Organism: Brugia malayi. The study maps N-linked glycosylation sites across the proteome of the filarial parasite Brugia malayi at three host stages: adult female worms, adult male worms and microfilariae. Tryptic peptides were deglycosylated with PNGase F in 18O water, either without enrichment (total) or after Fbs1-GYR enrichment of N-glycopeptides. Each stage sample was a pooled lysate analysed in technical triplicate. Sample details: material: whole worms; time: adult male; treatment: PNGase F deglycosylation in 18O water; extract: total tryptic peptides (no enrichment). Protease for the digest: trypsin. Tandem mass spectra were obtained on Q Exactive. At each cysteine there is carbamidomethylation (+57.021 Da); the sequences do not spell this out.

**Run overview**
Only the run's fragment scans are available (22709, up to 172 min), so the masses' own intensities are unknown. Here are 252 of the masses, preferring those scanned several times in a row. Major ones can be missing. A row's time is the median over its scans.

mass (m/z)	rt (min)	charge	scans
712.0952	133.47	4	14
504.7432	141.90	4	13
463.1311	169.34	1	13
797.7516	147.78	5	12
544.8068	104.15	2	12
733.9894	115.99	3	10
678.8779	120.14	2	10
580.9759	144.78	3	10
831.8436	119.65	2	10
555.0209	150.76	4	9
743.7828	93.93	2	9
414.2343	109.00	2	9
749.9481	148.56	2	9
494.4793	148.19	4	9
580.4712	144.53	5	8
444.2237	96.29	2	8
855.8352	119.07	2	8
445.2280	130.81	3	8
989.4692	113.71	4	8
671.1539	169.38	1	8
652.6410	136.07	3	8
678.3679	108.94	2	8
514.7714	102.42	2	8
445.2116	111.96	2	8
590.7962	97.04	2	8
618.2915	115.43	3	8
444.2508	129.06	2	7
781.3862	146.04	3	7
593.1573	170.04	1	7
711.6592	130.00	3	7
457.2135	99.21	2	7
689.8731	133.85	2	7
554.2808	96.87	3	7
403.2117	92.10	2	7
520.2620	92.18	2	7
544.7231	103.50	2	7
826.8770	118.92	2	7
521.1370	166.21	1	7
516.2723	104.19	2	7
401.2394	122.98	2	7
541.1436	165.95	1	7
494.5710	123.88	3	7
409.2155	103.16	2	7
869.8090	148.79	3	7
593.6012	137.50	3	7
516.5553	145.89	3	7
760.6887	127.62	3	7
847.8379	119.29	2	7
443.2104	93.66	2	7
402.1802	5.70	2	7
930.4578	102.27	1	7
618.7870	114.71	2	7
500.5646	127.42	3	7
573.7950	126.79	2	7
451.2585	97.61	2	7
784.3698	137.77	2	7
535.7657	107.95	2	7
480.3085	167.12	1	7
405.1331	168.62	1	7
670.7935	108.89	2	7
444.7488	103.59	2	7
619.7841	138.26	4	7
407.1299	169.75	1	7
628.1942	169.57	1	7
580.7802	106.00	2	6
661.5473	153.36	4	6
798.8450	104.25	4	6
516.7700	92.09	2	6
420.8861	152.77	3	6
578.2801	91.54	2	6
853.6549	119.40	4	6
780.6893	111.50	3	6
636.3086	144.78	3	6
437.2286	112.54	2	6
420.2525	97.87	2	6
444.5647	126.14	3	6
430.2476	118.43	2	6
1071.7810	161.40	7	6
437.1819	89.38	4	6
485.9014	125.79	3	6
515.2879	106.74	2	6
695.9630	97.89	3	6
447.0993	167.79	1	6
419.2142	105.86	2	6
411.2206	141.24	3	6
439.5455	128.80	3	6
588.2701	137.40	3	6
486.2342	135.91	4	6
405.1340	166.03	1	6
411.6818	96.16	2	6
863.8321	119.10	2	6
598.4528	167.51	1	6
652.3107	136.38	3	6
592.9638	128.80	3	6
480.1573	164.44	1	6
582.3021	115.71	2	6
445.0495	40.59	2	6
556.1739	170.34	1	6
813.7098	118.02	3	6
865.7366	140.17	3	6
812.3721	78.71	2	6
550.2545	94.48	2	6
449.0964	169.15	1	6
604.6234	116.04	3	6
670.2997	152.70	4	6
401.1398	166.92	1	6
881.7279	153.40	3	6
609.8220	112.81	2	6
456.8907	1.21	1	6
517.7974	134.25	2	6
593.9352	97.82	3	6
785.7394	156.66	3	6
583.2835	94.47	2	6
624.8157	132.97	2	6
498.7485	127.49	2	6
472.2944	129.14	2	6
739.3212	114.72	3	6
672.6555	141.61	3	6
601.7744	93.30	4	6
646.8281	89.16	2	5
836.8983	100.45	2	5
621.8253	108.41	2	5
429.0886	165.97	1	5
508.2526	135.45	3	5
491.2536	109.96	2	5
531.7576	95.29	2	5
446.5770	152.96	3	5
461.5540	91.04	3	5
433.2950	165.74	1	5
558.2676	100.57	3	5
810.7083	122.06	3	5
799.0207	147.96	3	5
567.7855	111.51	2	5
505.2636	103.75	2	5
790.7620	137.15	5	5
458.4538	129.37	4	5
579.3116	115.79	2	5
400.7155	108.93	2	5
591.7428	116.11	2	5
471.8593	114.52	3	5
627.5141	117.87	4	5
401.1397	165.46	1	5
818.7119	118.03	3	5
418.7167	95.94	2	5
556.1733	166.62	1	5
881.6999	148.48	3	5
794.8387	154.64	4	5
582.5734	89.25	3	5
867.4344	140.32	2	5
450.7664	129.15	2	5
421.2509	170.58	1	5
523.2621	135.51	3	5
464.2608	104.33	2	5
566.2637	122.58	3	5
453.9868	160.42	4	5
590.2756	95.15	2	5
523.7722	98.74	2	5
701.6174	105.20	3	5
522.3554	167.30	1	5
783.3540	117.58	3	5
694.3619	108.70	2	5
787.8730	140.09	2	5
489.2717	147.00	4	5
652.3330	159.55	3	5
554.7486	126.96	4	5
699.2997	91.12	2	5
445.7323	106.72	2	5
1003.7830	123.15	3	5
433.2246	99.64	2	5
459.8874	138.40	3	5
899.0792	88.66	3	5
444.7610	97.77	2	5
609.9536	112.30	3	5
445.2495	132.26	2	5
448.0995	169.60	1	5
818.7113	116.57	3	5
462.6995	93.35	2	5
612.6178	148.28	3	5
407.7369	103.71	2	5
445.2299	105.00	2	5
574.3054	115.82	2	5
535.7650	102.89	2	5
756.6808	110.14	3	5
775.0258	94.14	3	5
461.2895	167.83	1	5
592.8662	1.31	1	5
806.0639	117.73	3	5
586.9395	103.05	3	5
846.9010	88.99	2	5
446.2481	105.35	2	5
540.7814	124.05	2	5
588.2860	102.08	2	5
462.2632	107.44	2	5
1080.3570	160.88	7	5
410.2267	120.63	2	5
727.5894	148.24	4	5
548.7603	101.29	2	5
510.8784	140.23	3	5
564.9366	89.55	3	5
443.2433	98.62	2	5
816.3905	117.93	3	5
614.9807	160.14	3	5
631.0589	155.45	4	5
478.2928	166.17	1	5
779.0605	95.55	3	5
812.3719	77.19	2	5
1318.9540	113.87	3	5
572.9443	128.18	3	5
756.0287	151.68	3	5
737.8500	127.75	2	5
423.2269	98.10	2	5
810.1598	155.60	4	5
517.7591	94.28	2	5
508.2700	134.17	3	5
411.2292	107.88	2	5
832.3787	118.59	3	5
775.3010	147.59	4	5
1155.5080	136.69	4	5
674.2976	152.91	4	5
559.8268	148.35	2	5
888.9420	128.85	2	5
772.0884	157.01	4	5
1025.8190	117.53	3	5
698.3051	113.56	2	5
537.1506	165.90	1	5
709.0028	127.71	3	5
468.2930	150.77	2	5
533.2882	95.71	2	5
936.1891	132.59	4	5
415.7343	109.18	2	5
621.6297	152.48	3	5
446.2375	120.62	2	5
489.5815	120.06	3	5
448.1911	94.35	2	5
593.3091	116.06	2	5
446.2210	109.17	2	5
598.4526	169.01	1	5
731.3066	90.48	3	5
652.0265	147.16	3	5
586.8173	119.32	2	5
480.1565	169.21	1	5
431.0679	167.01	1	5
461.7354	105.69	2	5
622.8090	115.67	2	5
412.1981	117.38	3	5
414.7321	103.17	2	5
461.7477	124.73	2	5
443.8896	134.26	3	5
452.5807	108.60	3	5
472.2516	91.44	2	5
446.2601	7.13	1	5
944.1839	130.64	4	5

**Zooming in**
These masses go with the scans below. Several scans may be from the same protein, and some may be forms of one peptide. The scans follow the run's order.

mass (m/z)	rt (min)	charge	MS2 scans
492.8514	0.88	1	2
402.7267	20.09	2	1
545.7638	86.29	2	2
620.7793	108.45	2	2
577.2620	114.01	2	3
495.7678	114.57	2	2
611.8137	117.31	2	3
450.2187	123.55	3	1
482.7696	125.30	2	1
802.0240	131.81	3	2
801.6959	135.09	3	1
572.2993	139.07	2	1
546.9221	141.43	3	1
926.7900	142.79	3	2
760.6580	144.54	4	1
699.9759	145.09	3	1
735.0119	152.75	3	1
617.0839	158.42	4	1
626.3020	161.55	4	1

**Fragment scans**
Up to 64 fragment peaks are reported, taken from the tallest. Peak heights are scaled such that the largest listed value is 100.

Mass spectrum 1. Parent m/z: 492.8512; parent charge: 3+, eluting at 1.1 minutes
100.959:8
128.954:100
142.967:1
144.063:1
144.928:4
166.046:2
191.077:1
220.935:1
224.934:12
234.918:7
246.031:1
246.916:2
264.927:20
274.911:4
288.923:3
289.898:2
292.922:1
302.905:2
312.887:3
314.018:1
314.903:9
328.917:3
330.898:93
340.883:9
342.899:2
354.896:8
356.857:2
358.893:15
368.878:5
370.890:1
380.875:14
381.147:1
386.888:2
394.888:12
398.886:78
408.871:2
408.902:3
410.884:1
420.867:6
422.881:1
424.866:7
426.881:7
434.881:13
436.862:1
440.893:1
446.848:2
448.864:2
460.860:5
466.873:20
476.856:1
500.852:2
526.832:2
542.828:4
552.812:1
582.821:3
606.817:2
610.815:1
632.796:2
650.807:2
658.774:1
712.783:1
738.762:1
Fragment matches: no ion series assigned
Candidate: no confident match

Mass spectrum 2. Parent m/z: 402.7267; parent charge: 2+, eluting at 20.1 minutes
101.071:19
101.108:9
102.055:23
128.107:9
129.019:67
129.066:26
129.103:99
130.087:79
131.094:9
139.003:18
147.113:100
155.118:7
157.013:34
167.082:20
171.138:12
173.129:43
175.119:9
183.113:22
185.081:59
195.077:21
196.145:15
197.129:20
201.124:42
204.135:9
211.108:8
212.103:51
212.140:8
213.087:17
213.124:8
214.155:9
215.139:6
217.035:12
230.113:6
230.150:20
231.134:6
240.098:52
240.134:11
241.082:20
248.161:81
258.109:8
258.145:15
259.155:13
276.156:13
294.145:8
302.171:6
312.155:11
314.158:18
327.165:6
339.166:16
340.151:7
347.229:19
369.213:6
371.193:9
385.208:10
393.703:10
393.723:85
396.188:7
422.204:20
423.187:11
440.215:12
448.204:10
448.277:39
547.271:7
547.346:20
Fragment matches:
147.113 → y1 +K
248.161 → y2 +T
347.229 → y3 +V
448.277 → y4 +T
547.346 → y5 +V
258.109 → b2 +QE
129.103 → y1-H2O
130.087 → y1-NH3
230.150 → y2-H2O
231.134 → y2-NH3
240.098 → b2-H2O
241.082 → b2-NH3
339.166 → b3-H2O
340.151 → b3-NH3
440.215 → b4-H2O
101.071 → a1
230.113 → a2
393.723 → precursor-H2O^2
173.129 → VT-CO internal
183.113 → VT-H2O internal
201.124 → VT internal
302.171 → TVT internal
101.108 → imm(K)
102.055 → imm(E)
Candidate: QEVTVTK
Estimated confidence: high, 99%
Protein: Bm6544 (Bm6544, A0A0I9N4S2)

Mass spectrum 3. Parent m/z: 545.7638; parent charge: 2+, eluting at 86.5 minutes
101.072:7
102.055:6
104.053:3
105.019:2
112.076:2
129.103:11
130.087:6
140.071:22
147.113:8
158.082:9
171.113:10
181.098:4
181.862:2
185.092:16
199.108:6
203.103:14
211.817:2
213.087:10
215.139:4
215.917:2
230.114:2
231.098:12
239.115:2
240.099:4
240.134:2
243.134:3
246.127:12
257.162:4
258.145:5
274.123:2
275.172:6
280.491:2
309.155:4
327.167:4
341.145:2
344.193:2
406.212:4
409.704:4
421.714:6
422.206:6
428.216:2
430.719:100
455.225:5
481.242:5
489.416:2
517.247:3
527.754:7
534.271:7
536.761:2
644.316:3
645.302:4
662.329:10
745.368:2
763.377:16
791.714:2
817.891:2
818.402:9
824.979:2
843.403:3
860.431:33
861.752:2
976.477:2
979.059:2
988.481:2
Fragment matches:
147.113 → y1 +K
275.172 → y2 +Q
406.212 → y3 +M
534.271 → y4 +Q
662.329 → y5 +Q
763.377 → y6 +T
860.431 → y7 +P
430.719 → y7^2
481.242 → y8^2 +T
231.098 → b2 +ET
129.103 → y1-H2O
130.087 → y1-NH3
257.162 → y2-H2O
258.145 → y2-NH3
517.247 → y4-NH3
645.302 → y5-NH3
745.368 → y6-H2O
843.403 → y7-NH3
421.714 → y7-H2O^2
422.206 → y7-NH3^2
213.087 → b2-H2O
102.055 → a1
203.103 → a2
536.761 → precursor-H2O^2
171.113 → TP-CO internal
181.098 → TP-H2O internal
199.108 → TP internal
230.114 → TQ internal
309.155 → PTQ-H2O internal
327.167 → PTQ internal
428.216 → TPTQ internal
455.225 → PTQQ internal
101.072 → imm(Q)
104.053 → imm(M)
Candidate: ETPTQQMQK
Estimated confidence: high, 99%
Protein: Bm6544 (Bm6544, A0A0I9N4S2)

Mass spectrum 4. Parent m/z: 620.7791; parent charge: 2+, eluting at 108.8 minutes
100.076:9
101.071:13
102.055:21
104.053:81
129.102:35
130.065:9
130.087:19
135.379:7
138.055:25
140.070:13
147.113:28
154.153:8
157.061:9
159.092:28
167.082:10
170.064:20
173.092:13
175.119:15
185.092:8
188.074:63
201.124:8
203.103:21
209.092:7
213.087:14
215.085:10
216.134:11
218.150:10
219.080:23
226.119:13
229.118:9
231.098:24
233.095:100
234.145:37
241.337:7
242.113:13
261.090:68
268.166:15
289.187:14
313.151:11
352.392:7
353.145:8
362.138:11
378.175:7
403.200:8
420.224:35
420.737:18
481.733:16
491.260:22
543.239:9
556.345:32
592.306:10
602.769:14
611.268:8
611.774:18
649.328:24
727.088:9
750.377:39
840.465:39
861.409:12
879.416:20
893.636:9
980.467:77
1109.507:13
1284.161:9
Fragment matches:
147.113 → y1 +K
234.145 → y2 +S
420.224 → y3 +W
491.260 → y4 +A
592.306 → y5 +T
649.328 → y6 +G
750.377 → y7 +T
879.416 → y8 +E
980.467 → y9 +T
1109.507 → y10 +E
261.090 → b2 +ME
362.138 → b3 +T
129.102 → y1-H2O
130.087 → y1-NH3
216.134 → y2-H2O
403.200 → y3-NH3
861.409 → y8-H2O
481.733 → y9-H2O^2
233.095 → a2
611.774 → precursor-H2O^2
173.092 → TA internal
203.103 → ET-CO internal
213.087 → ET-H2O internal
231.098 → ET internal
102.055 → imm(E)
104.053 → imm(M)
159.092 → imm(W)
Candidate: METETGTAWSK
Estimated confidence: high, 99%
Protein: Bm6544 (Bm6544, A0A0I9N4S2)

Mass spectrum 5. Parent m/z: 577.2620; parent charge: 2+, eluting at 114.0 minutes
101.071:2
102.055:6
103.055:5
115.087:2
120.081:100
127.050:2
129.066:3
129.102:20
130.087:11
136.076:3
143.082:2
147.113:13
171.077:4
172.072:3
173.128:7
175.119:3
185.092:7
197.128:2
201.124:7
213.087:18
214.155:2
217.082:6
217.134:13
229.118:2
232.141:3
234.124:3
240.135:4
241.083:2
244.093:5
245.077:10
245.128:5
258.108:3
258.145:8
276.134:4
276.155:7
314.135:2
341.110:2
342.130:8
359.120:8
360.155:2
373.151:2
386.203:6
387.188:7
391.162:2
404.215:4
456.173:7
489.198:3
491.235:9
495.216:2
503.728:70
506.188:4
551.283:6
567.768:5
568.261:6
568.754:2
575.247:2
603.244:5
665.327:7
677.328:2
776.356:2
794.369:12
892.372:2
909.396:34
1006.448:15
Fragment matches:
147.113 → y1 +K
276.155 → y2 +E
404.215 → y3 +Q
551.283 → y4 +F
665.327 → y5 +N
794.369 → y6 +E
909.396 → y7 +D
1006.448 → y8 +P
503.728 → y8^2
245.128 → b2 +FP
360.155 → b3 +D
489.198 → b4 +E
603.244 → b5 +N
129.102 → y1-H2O
130.087 → y1-NH3
258.145 → y2-H2O
386.203 → y3-H2O
387.188 → y3-NH3
776.356 → y6-H2O
892.372 → y7-NH3
495.216 → y8-NH3^2
217.134 → a2
575.247 → a5
568.261 → precursor-H2O^2
568.754 → precursor-NH3^2
185.092 → PD-CO internal
213.087 → PD internal
217.082 → DE-CO internal
244.093 → EN internal
245.077 → DE internal
258.108 → QE internal
276.134 → FQ internal
341.110 → DEN-H2O internal
342.130 → PDE internal
359.120 → DEN internal
373.151 → ENF-H2O internal
391.162 → ENF internal
456.173 → PDEN internal
506.188 → DENF internal
101.071 → imm(Q)
102.055 → imm(E)
120.081 → imm(F)
Candidate: FPDENFQEK
Estimated confidence: high, 99%
Protein: Peptidyl-prolyl cis-trans isomerase (Bm1_55850, A0A0J9XUF2)

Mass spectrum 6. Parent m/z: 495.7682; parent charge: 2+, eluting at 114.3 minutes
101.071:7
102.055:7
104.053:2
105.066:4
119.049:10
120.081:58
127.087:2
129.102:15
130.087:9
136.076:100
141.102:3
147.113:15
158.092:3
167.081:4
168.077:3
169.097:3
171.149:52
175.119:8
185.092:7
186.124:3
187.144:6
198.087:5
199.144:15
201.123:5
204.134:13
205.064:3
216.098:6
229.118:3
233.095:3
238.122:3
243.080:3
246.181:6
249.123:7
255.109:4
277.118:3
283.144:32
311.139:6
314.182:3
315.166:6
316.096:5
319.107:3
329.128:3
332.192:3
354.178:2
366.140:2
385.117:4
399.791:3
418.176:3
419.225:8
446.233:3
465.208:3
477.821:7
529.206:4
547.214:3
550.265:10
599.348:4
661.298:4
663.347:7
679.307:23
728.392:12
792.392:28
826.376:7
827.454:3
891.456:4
Fragment matches:
147.113 → y1 +K
246.181 → y2 +V
663.347 → y6
792.392 → y7 +E
891.456 → y8 +V
446.233 → y8^2
199.144 → b2 +VV
129.102 → y1-H2O
130.087 → y1-NH3
599.348 → y6-CH4SO
728.392 → y7-CH4SO
171.149 → a2
319.107 → GM(+15.99)N internal
418.176 → GM(+15.99)NV internal
102.055 → imm(E)
104.053 → imm(M)
Candidate: VVEGM(+15.99)NVVK
Estimated confidence: high, 99%
Protein: Peptidyl-prolyl cis-trans isomerase (Bm1_55850, A0A0J9XUF2)
Apparently also in the isolation window: YFEMSQGK/2 at m/z 495.22, with y2 204.134, b2 311.139, y3 332.192, y4 419.225, y5 550.265, y6 679.307, y7 826.376

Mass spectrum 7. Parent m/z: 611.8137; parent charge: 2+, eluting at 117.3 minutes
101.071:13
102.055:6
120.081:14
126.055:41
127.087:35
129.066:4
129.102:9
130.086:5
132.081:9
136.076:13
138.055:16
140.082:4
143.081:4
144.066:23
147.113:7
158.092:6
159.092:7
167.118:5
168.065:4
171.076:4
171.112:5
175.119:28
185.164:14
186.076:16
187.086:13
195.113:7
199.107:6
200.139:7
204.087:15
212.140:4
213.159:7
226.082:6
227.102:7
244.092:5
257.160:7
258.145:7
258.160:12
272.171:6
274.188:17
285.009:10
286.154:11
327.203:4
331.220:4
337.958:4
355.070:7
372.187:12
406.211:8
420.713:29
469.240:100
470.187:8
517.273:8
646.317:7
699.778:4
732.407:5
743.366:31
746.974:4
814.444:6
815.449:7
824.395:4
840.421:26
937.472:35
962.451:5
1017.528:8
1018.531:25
Fragment matches:
175.119 → y1 +R
274.188 → y2 +V
517.273 → y4 +NE
646.317 → y5 +E
743.366 → y6 +P
372.187 → y6^2
840.421 → y7 +P
420.713 → y7^2
937.472 → y8 +P
469.240 → y8^2
286.154 → b2 +VW
158.092 → y1-NH3
257.160 → y2-NH3
258.160 → a2
167.118 → PP-CO internal
195.113 → PP internal
199.107 → PE-CO internal
226.082 → EN-H2O internal
227.102 → PE internal
244.092 → EN internal
470.187 → PENE internal
102.055 → imm(E)
159.092 → imm(W)
Candidate: VWPPPENEVR
Estimated confidence: high, 99%
Protein: Bm6544 (Bm6544, A0A0I9N4S2)

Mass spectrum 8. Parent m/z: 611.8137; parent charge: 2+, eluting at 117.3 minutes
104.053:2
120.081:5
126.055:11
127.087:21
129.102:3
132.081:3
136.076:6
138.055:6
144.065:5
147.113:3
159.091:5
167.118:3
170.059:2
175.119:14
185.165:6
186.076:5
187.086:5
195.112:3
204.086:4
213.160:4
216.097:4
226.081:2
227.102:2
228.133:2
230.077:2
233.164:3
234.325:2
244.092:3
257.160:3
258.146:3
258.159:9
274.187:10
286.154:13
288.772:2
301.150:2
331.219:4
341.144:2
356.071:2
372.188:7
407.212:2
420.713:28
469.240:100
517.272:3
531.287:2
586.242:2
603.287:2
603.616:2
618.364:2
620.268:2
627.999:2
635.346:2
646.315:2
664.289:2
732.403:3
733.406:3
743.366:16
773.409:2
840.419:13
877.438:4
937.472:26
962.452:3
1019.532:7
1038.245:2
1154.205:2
Same precursor as scan 7 and at about the same time. The peaks in common include that scan's y4, y5, y6, y6^2, y7, y7^2, y8 and y8^2.
Fragment matches:
175.119 → y1 +R
274.187 → y2 +V
517.272 → y4 +NE
646.315 → y5 +E
743.366 → y6 +P
372.188 → y6^2
840.419 → y7 +P
420.713 → y7^2
937.472 → y8 +P
469.240 → y8^2
286.154 → b2 +VW
257.160 → y2-NH3
258.159 → a2
167.118 → PP-CO internal
195.112 → PP internal
216.097 → EN-CO internal
226.081 → EN-H2O internal
227.102 → PE internal
244.092 → EN internal
341.144 → PEN internal
664.289 → PPPENE internal
159.091 → imm(W)
Candidate: VWPPPENEVR
Estimated confidence: high, 99%
Protein: Bm6544 (Bm6544, A0A0I9N4S2)

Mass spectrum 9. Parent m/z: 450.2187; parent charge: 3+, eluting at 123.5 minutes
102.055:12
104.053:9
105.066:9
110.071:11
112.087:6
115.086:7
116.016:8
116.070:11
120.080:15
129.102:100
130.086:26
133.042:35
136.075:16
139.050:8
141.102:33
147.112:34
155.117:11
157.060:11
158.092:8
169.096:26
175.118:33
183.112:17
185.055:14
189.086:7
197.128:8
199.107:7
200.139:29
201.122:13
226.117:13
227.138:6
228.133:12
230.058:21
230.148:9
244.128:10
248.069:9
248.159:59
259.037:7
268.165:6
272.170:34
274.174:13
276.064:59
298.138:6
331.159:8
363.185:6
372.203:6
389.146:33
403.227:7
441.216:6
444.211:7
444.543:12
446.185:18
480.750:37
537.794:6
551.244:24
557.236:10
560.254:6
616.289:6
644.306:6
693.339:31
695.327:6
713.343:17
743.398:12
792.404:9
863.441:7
Fragment matches:
147.112 → y1 +K
248.159 → y2 +T
363.185 → y3 +D
693.339 → y6 +SDK
792.404 → y7 +V
863.441 → y8 +A
480.750 → y9^2 +P
276.064 → b2 +CD
389.146 → b3 +L
557.236 → b5 +PA
551.244 → b10^2
129.102 → y1-H2O
130.086 → y1-NH3
230.148 → y2-H2O
116.070 → y2-NH3^2
133.042 → a1
248.069 → a2
444.211 → precursor-H2O^3
444.543 → precursor-NH3^3
268.165 → PAV internal
331.159 → SDK internal
446.185 → SDKD internal
Candidate: CDLPAVSDKDTK
Estimated confidence: high, 99%
Protein: Pyruvate kinase (Bma-pyk-2.2, A0A0H5S8I5)

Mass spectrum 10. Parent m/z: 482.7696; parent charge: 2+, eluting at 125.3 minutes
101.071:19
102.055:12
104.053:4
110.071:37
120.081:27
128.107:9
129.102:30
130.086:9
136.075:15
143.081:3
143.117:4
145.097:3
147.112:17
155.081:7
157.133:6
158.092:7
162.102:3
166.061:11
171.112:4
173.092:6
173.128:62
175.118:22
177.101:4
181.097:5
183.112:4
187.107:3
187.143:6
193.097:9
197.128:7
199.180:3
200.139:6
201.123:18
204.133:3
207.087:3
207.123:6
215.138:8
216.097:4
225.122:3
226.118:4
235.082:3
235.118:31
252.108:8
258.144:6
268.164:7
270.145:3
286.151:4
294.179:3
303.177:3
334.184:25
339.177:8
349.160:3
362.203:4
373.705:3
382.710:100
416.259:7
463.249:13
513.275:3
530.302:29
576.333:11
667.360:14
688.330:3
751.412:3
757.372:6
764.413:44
Fragment matches:
175.118 → y1 +R
303.177 → y2 +Q
416.259 → y3 +L
530.302 → y4 +N
667.360 → y5 +H
334.184 → y5^2
764.413 → y6 +P
382.710 → y6^2
201.123 → b2 +TV
158.092 → y1-NH3
286.151 → y2-NH3
513.275 → y4-NH3
183.112 → b2-H2O
173.128 → a2
197.128 → VP internal
207.123 → PH-CO internal
235.118 → PH internal
252.108 → HN internal
349.160 → PHN internal
101.071 → imm(Q)
110.071 → imm(H)
Candidate: TVPHNLQR
Estimated confidence: high, 99%
Protein: Bm6544 (Bm6544, A0A0I9N4S2)

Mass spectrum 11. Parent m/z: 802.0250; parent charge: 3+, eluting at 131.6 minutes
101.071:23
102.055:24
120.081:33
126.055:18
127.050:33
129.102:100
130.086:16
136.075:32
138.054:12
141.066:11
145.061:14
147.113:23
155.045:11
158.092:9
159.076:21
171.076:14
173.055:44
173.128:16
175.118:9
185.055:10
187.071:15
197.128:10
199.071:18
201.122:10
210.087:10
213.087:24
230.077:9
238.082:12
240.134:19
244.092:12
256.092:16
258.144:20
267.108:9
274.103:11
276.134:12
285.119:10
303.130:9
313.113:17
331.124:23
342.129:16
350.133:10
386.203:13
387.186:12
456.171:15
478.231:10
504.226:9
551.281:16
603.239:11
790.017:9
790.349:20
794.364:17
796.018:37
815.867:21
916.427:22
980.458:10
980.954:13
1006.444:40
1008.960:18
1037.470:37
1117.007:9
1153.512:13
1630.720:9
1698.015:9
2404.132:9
Against scan 5, this peptide measures about 1250.54 Da heavier. The peaks in common include that scan's y1, y4, y6 and y8.
Fragment matches:
147.113 → y1 +K
551.281 → y4 +FQE
794.364 → y6 +EN
1006.444 → y8 +PD
1153.512 → y9 +F
1630.720 → y13
815.867 → y13^2
980.458 → y16^2 +ESI
1008.960 → y17^2 +G
1037.470 → y18^2 +G
173.055 → b2 +GN(+0.98)
230.077 → b3 +G
331.124 → b4 +T
129.102 → y1-H2O
130.086 → y1-NH3
258.144 → y2-H2O
386.203 → y3-H2O
387.186 → y3-NH3
155.045 → b2-H2O
313.113 → b4-H2O
145.061 → a2
303.130 → a4
796.018 → precursor-H2O^3
141.066 → GT-H2O internal
159.076 → GT internal
173.128 → SI-CO internal
187.071 → GE internal
201.122 → SI internal
213.087 → PD internal
244.092 → EN internal
256.092 → N(+0.98)GT-H2O internal
274.103 → N(+0.98)GT internal
276.134 → FQ internal
342.129 → PDE internal
350.133 → YGE internal
456.171 → PDEN internal
478.231 → YGEK internal
603.239 → PDENF internal
101.071 → imm(Q)
102.055 → imm(E)
120.081 → imm(F)
136.075 → imm(Y)
980.954 → y16^2+i
Candidate: GN(+0.98)GTGGESIYGEKFPDENFQEK
Estimated confidence: fairly high, 95%
Protein: Peptidyl-prolyl cis-trans isomerase (Bm1_55850, A0A0J9XUF2)

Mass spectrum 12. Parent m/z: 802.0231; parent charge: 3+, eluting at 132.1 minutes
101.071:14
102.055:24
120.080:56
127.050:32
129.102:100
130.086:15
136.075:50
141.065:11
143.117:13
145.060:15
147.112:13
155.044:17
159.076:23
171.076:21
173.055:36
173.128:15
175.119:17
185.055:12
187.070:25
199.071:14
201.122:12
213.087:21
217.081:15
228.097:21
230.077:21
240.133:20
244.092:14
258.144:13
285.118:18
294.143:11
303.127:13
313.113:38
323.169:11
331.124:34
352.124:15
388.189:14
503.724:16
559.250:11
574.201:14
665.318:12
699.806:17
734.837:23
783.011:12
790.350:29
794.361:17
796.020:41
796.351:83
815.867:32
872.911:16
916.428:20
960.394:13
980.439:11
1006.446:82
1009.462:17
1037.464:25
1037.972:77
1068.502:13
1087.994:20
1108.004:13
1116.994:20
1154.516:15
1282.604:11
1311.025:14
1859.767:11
The same precursor as scan 11. Shared peaks include scan 11's b3, b4, y1, y6, y8, y13^2, y16^2 and y18^2.
Fragment matches:
147.112 → y1 +K
665.318 → y5
794.361 → y6 +E
1006.446 → y8 +PD
503.724 → y8^2
815.867 → y13^2
980.439 → y16^2 +ESI
1037.464 → y18^2 +GG
1087.994 → y19^2 +T
783.011 → y21^3 +N(+0.98)G
173.055 → b2 +GN(+0.98)
230.077 → b3 +G
331.124 → b4 +T
574.201 → b7 +GGE
699.806 → b14^2
129.102 → y1-H2O
130.086 → y1-NH3
258.144 → y2-H2O
1108.004 → y20-NH3^2
155.044 → b2-H2O
313.113 → b4-H2O
145.060 → a2
303.127 → a4
796.020 → precursor-H2O^3
796.351 → precursor-NH3^3
141.065 → GT-H2O internal
159.076 → GT internal
173.128 → SI-CO internal
187.070 → GE internal
199.071 → ES-H2O internal
201.122 → SI internal
213.087 → PD internal
217.081 → ES internal
244.092 → EN internal
101.071 → imm(Q)
102.055 → imm(E)
120.080 → imm(F)
136.075 → imm(Y)
Candidate: GN(+0.98)GTGGESIYGEKFPDENFQEK
Estimated confidence: fairly high, 85%
Protein: Peptidyl-prolyl cis-trans isomerase (Bm1_55850, A0A0J9XUF2)

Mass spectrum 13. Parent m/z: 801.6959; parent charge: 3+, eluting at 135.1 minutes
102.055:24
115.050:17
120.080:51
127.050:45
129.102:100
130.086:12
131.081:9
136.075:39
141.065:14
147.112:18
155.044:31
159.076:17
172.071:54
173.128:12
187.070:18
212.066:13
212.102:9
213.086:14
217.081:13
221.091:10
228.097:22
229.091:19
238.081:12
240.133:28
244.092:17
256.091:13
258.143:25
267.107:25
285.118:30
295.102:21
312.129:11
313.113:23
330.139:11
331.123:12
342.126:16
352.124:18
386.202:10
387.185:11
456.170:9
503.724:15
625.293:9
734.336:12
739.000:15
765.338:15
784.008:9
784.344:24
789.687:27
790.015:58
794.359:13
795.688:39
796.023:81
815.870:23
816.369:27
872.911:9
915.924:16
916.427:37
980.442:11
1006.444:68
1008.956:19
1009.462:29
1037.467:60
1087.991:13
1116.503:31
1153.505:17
Relative to scan 12, this peptide measures about 0.98 Da lighter. Recurring here: that scan's y1, y6, y8, y8^2, y13^2, y16^2, y18^2 and y19^2. Shifted by that mass: scan 12's b2 to 172.071, b3 to 229.091, b4 to 330.139.
Fragment matches:
147.112 → y1 +K
794.359 → y6
1006.444 → y8 +PD
503.724 → y8^2
1153.505 → y9 +F
734.336 → y12^2 +GEK
815.870 → y13^2 +Y
915.924 → y15^2 +SI
980.442 → y16^2 +E
1008.956 → y17^2 +G
1037.467 → y18^2 +G
1087.991 → y19^2 +T
1116.503 → y20^2 +G
172.071 → b2 +GN
229.091 → b3 +G
330.139 → b4 +T
129.102 → y1-H2O
130.086 → y1-NH3
258.143 → y2-H2O
386.202 → y3-H2O
387.185 → y3-NH3
155.044 → b2-NH3
212.066 → b3-NH3
312.129 → b4-H2O
313.113 → b4-NH3
795.688 → precursor-H2O^3
796.023 → precursor-NH3^3
115.050 → GG internal
131.081 → GT-CO internal
141.065 → GT-H2O internal
159.076 → GT internal
187.070 → GE internal
213.086 → PD internal
217.081 → ES internal
221.091 → YG internal
244.092 → EN internal
331.123 → GGES internal
342.126 → PDE internal
456.170 → PDEN internal
102.055 → imm(E)
120.080 → imm(F)
136.075 → imm(Y)
816.369 → y13^2+i
1009.462 → y17^2+i
Candidate: GNGTGGESIYGEKFPDENFQEK
Estimated confidence: high, 99%
Protein: Peptidyl-prolyl cis-trans isomerase (Bm1_55850, A0A0J9XUF2)

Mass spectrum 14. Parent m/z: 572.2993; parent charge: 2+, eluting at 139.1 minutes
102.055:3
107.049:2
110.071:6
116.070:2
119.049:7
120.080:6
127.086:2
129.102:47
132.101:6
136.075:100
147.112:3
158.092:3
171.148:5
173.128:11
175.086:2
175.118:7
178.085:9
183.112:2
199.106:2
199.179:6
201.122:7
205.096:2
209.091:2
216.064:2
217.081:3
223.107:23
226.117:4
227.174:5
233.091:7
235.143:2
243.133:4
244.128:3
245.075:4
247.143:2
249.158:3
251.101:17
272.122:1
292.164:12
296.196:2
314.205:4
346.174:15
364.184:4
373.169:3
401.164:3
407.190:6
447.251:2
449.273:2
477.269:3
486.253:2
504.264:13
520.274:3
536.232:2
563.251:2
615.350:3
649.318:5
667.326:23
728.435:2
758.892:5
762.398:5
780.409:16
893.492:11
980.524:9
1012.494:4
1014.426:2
Fragment matches:
132.101 → y1 +L
504.264 → y4 +KDE
667.326 → y5 +Y
780.409 → y6 +L
893.492 → y7 +L
447.251 → y7^2
980.524 → y8 +S
251.101 → b2 +YS
364.184 → b3 +L
477.269 → b4 +L
1012.494 → b8
243.133 → y2-H2O
486.253 → y4-H2O
649.318 → y5-H2O
762.398 → y6-H2O
233.091 → b2-H2O
346.174 → b3-H2O
223.107 → a2
449.273 → a4
173.128 → SL-CO internal
183.112 → SL-H2O internal
199.179 → LL-CO internal
201.122 → SL internal
217.081 → DE-CO internal
227.174 → LL internal
244.128 → KD internal
245.075 → DE internal
292.164 → YK internal
296.196 → SLL-H2O internal
314.205 → SLL internal
373.169 → KDE internal
407.190 → YKD internal
520.274 → LYKD internal
536.232 → YKDE internal
102.055 → imm(E)
136.075 → imm(Y)
Candidate: YSLLYKDEL
Estimated confidence: high, 99%
Protein: Bm9680 (Bma-erp-44.1, A0A0K0K040)

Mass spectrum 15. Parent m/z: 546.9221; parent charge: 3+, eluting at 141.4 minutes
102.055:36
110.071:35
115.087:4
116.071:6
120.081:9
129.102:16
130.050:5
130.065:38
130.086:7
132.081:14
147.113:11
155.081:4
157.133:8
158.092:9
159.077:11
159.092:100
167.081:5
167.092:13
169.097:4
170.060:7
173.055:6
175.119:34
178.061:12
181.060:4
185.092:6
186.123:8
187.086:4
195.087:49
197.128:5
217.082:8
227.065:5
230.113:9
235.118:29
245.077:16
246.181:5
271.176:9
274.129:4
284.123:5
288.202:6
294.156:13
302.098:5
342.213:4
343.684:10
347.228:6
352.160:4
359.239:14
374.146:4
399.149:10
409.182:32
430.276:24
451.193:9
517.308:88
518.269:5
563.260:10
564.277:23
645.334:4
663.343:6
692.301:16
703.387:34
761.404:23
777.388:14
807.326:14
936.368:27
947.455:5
Fragment matches:
175.119 → y1 +R
288.202 → y2 +L
359.239 → y3 +A
430.276 → y4 +A
517.308 → y5 +S
703.387 → y6 +W
947.455 → y8 +DE
195.087 → b2 +GH
294.156 → b3 +V
409.182 → b4 +D
563.260 → b6 +PG
692.301 → b7 +E
807.326 → b8 +D
936.368 → b9 +E
158.092 → y1-NH3
271.176 → y2-NH3
342.213 → y3-NH3
343.684 → y6-NH3^2
167.092 → a2
155.081 → PG internal
159.077 → SA internal
217.082 → ED-CO internal
227.065 → ED-H2O internal
230.113 → SAA internal
245.077 → ED internal
284.123 → PGE internal
302.098 → GED internal
352.160 → HVD internal
399.149 → DPGE internal
102.055 → imm(E)
110.071 → imm(H)
159.092 → imm(W)
Candidate: GHVDPGEDEWSAALR
Estimated confidence: high, 99%
Protein: Bis(5'-nucleosyl)-tetraphosphatase [asymmetrical] (bma-ndx-4, A0A0K0JN15)

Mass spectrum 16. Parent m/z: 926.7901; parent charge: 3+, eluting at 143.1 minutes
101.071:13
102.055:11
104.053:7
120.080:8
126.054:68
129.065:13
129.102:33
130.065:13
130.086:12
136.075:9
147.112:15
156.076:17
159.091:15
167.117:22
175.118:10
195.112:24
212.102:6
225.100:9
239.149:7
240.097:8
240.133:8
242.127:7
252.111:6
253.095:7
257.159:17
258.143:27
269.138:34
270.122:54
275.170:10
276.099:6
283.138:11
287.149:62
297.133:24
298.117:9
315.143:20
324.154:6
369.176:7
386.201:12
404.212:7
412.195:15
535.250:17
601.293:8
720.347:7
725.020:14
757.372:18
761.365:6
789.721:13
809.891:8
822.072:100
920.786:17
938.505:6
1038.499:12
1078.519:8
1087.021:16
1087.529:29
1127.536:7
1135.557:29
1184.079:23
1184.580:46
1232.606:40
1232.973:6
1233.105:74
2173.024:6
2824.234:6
Fragment matches:
147.112 → y1 +K
275.170 → y2 +Q
404.212 → y3 +E
535.250 → y4 +M
1038.499 → y17^2
1087.021 → y18^2 +P
1135.557 → y19^2 +P
1184.079 → y20^2 +P
789.721 → y20^3
1232.606 → y21^2 +P
822.072 → y21^3
315.143 → b2 +QW
412.195 → b3 +P
129.102 → y1-H2O
130.086 → y1-NH3
257.159 → y2-H2O
258.143 → y2-NH3
386.201 → y3-H2O
1078.519 → y18-NH3^2
297.133 → b2-H2O
298.117 → b2-NH3
101.071 → a1
287.149 → a2
920.786 → precursor-H2O^3
324.154 → PPE internal
102.055 → imm(E)
104.053 → imm(M)
136.075 → imm(Y)
159.091 → imm(W)
1087.529 → y18^2+i
1184.580 → y20^2+i
1233.105 → y21^2+i
Candidate: QWPPPPPEYRPVVEQNETVMEQK
Estimated confidence: fairly high, 90%
Protein: Bm6544 (Bm6544, A0A0I9N4S2)

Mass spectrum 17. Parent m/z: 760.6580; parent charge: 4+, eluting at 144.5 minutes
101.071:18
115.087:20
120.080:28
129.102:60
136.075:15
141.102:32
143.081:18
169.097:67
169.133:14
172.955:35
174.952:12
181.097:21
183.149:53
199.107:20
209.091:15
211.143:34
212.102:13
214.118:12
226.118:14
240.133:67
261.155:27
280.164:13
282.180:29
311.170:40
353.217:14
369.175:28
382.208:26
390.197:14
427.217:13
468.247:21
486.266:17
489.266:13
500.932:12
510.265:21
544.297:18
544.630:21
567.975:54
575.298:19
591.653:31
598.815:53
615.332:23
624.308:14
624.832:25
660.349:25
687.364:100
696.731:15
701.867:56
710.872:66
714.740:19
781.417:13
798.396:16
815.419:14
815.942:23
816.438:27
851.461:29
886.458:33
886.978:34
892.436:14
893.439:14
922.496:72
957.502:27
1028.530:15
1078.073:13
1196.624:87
Fragment matches:
261.155 → y2 +NK
390.197 → y3 +E
489.266 → y4 +V
687.364 → y6 +PT
815.419 → y7 +Q
886.458 → y8 +A
957.502 → y9 +A
1028.530 → y10 +A
1196.624 → y12 +PA
598.815 → y12^2
486.266 → b4
781.417 → b7 +PPT
575.298 → b11^2
624.832 → b12^2 +V
660.349 → b13^2 +A
710.872 → b14^2 +T
815.942 → b16^2 +PI
544.297 → b16^3
851.461 → b17^2 +A
567.975 → b17^3
886.978 → b18^2 +A
591.653 → b18^3
922.496 → b19^2 +A
615.332 → b19^3
129.102 → y1-H2O
798.396 → y7-NH3
226.118 → b2-NH3
382.208 → b7-H2O^2
701.867 → b14-H2O^2
115.087 → AA-CO internal
141.102 → AP-CO internal
143.081 → AA internal
169.097 → AP internal
181.097 → PT-H2O internal
183.149 → PI-CO internal
199.107 → PT internal
211.143 → PI internal
214.118 → AAA internal
240.133 → AAP internal
282.180 → PIA internal
311.170 → AAAP internal
353.217 → PIAA internal
369.175 → PVGD internal
427.217 → PTVE internal
468.247 → PVGDV internal
510.265 → PAAAAQ internal
101.071 → imm(Q)
544.630 → b16^3+i
816.438 → b16^2+i
Candidate: KNDKPPTPVGDVATPIAAAPAAAAQPTVENK
Estimated confidence: high, 99%
Protein: Bm7903 (Bm7903, A0A4E9FTR6)

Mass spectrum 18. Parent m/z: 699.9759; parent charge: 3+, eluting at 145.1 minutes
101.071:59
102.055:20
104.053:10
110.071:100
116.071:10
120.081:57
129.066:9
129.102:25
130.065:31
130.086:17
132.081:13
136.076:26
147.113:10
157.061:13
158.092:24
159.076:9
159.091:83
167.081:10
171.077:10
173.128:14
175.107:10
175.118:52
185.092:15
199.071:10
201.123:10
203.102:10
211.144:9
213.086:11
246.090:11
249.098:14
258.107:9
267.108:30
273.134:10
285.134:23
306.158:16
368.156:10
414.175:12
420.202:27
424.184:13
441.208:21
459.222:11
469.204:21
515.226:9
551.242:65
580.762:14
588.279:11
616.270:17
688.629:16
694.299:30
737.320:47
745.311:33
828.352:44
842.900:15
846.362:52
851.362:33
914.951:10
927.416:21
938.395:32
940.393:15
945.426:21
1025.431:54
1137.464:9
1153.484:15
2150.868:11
Fragment matches:
175.118 → y1 +R
306.158 → y2 +M
420.202 → y3 +N
551.242 → y4 +M
737.320 → y5 +W
851.362 → y6 +N
938.395 → y7 +S
1025.431 → y8 +S
1153.484 → y9 +Q
203.102 → b2 +TT
469.204 → b4 +EH
616.270 → b5 +F
745.311 → b6 +E
846.362 → b7 +T
945.426 → b8 +V
580.762 → b10^2 +QS
158.092 → y1-NH3
185.092 → b2-H2O
828.352 → b7-H2O
927.416 → b8-H2O
175.107 → a2
441.208 → a4
588.279 → a5
694.299 → precursor-NH3^3
173.128 → TV-CO internal
201.123 → TV internal
246.090 → MN internal
249.098 → EH-H2O internal
267.108 → EH internal
285.134 → HF internal
368.156 → TEH internal
414.175 → EHF internal
515.226 → TEHF internal
101.071 → imm(Q)
102.055 → imm(E)
104.053 → imm(M)
110.071 → imm(H)
120.081 → imm(F)
159.091 → imm(W)
Candidate: TTEHFETVQSSNWMNMR
Estimated confidence: high, 99%
Protein: Glutamate--cysteine ligase (bma-gcs-1, A0A158T1F1)

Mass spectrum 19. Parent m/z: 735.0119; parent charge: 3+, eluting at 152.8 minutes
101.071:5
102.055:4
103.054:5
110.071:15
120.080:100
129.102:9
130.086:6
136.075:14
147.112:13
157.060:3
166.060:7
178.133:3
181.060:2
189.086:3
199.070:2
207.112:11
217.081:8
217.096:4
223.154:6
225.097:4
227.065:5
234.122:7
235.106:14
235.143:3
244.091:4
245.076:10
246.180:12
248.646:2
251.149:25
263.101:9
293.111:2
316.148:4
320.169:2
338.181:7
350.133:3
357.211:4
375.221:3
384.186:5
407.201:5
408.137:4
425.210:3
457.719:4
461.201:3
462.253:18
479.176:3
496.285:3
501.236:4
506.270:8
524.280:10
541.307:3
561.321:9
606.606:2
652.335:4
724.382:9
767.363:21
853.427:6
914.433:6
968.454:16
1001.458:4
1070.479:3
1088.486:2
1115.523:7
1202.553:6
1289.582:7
Fragment matches:
147.112 → y1 +K
246.180 → y2 +V
375.221 → y3 +E
462.253 → y4 +S
561.321 → y5 +V
724.382 → y6 +Y
853.427 → y7 +E
968.454 → y8 +D
1115.523 → y9 +F
1202.553 → y10 +S
1289.582 → y11 +S
251.149 → b2 +LH
338.181 → b3 +S
425.210 → b4 +S
524.280 → b5 +V
652.335 → b6 +Q
767.363 → b7 +D
384.186 → b7^2
914.433 → b8 +F
457.719 → b8^2
1001.458 → b9 +S
501.236 → b9^2
1088.486 → b10 +S
129.102 → y1-H2O
130.086 → y1-NH3
357.211 → y3-H2O
320.169 → b3-H2O
407.201 → b4-H2O
506.270 → b5-H2O
1070.479 → b10-H2O
223.154 → a2
496.285 → a5
189.086 → SE-CO internal
199.070 → SE-H2O internal
207.112 → FS-CO internal
217.081 → SE internal
217.096 → FS-H2O internal
225.097 → HS internal
227.065 → DE-H2O internal
235.106 → FS internal
244.091 → QD internal
245.076 → DE internal
263.101 → DF internal
293.111 → EY internal
316.148 → VSE internal
350.133 → DFS internal
408.137 → DEY internal
479.176 → SFDE internal
101.071 → imm(Q)
102.055 → imm(E)
110.071 → imm(H)
120.080 → imm(F)
136.075 → imm(Y)
Candidate: LHSSVQDFSSFDEYVSEVK
Estimated confidence: high, 99%
Protein: V-type proton ATPase subunit H (bma-vha-15, A0A0K0JKD9)

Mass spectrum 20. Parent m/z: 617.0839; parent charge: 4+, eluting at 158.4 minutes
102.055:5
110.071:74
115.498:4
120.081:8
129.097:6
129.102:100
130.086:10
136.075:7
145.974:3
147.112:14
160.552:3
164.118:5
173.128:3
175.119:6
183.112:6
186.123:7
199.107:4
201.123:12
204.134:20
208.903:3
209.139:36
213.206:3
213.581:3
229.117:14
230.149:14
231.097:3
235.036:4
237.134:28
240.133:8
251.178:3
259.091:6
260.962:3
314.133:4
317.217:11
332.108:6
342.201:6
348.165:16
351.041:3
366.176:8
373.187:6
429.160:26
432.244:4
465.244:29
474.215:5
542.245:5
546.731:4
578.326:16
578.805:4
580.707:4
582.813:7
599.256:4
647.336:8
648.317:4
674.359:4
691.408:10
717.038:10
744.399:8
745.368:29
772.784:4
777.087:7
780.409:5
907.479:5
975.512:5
Fragment matches: no ion series assigned
Candidate: no confident match

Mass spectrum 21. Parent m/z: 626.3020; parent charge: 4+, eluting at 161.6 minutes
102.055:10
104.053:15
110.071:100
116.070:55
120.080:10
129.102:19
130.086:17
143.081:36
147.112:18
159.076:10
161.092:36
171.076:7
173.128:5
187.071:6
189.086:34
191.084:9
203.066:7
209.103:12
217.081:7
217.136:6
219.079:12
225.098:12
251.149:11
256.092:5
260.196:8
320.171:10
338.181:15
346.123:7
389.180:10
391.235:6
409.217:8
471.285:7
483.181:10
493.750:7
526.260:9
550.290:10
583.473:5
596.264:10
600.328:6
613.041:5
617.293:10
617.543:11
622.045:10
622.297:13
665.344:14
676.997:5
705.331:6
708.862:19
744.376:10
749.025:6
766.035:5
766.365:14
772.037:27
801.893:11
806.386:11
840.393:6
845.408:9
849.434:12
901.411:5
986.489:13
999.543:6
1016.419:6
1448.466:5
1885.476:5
Fragment matches:
147.112 → y1 +K
260.196 → y2 +L
391.235 → y3 +M
849.434 → y7
986.489 → y8 +H
493.750 → y8^2
550.290 → y9^2 +I
665.344 → y11^2 +MV
708.862 → y12^2 +S
744.376 → y13^2 +A
801.893 → y14^2 +D
845.408 → y15^2 +S
705.331 → y19^3
772.037 → y21^3 +SL
189.086 → b2 +ST
526.260 → b5 +SLH
129.102 → y1-H2O
130.086 → y1-NH3
901.411 → y16-NH3^2
171.076 → b2-H2O
161.092 → a2
622.045 → precursor-NH3^4
159.076 → AS internal
187.071 → DA internal
191.084 → SM-CO internal
203.066 → SD internal
209.103 → HA internal
217.081 → SE internal
219.079 → SM internal
225.098 → HS internal
251.149 → LH internal
320.171 → SLH-H2O internal
338.181 → SLH internal
346.123 → SEE internal
389.180 → ASMV internal
409.217 → SLHA internal
483.181 → HSEE internal
102.055 → imm(E)
104.053 → imm(M)
110.071 → imm(H)
622.297 → precursor-NH3^4+i
Candidate: STSLHASESDASMVIHSEEIMLK
Estimated confidence: high, 99%
Protein: BMA-TAG-147, isoform b (bma-ivns-1, A0A0J9XV54)

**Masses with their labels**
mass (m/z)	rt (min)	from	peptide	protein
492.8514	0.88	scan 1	unlabelled	-
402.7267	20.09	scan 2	QEVTVTK	Bm6544 (A0A0I9N4S2)
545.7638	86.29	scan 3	ETPTQQMQK	Bm6544 (A0A0I9N4S2)
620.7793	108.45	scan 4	METETGTAWSK	Bm6544 (A0A0I9N4S2)
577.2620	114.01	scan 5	FPDENFQEK	Peptidyl-prolyl cis-trans isomerase (A0A0J9XUF2)
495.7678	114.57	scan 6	VVEGM(+15.99)NVVK	Peptidyl-prolyl cis-trans isomerase (A0A0J9XUF2)
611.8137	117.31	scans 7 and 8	VWPPPENEVR	Bm6544 (A0A0I9N4S2)
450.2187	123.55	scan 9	CDLPAVSDKDTK	Bma-pyk-2.2
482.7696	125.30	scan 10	TVPHNLQR	Bm6544 (A0A0I9N4S2)
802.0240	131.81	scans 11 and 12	GN(+0.98)GTGGESIYGEKFPDENFQEK	Peptidyl-prolyl cis-trans isomerase (A0A0J9XUF2)
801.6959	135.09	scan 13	GNGTGGESIYGEKFPDENFQEK	Peptidyl-prolyl cis-trans isomerase (A0A0J9XUF2)
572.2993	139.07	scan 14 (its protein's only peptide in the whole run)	YSLLYKDEL	Bma-erp-44.1 (rests on one peptide)
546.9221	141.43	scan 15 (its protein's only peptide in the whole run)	GHVDPGEDEWSAALR	bma-ndx-4 (rests on one peptide)
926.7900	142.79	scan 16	QWPPPPPEYRPVVEQNETVMEQK	Bm6544 (A0A0I9N4S2)
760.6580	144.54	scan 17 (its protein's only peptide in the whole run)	KNDKPPTPVGDVATPIAAAPAAAAQPTVENK	Bm7903 (A0A4E9FTR6) (rests on one peptide)
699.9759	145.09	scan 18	TTEHFETVQSSNWMNMR	bma-gcs-1
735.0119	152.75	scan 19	LHSSVQDFSSFDEYVSEVK	bma-vha-15
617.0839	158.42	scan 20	unlabelled	-
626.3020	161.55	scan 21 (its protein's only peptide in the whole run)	STSLHASESDASMVIHSEEIMLK	bma-ivns-1 (rests on one peptide)

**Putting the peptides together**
- Scans 2, 3, 4, 7, 8, 10 and 16: 6 peptides of Bm6544 (Bm6544, A0A0I9N4S2). These scans cover residues 526-532, 545-573, 615-637 and 642-650 of its 665 residues.
- Scans 5, 6, 11, 12 and 13: 3 peptides of Peptidyl-prolyl cis-trans isomerase (Bm1_55850, A0A0J9XUF2). These scans cover residues 77-98 and 139-147 of its 171 residues.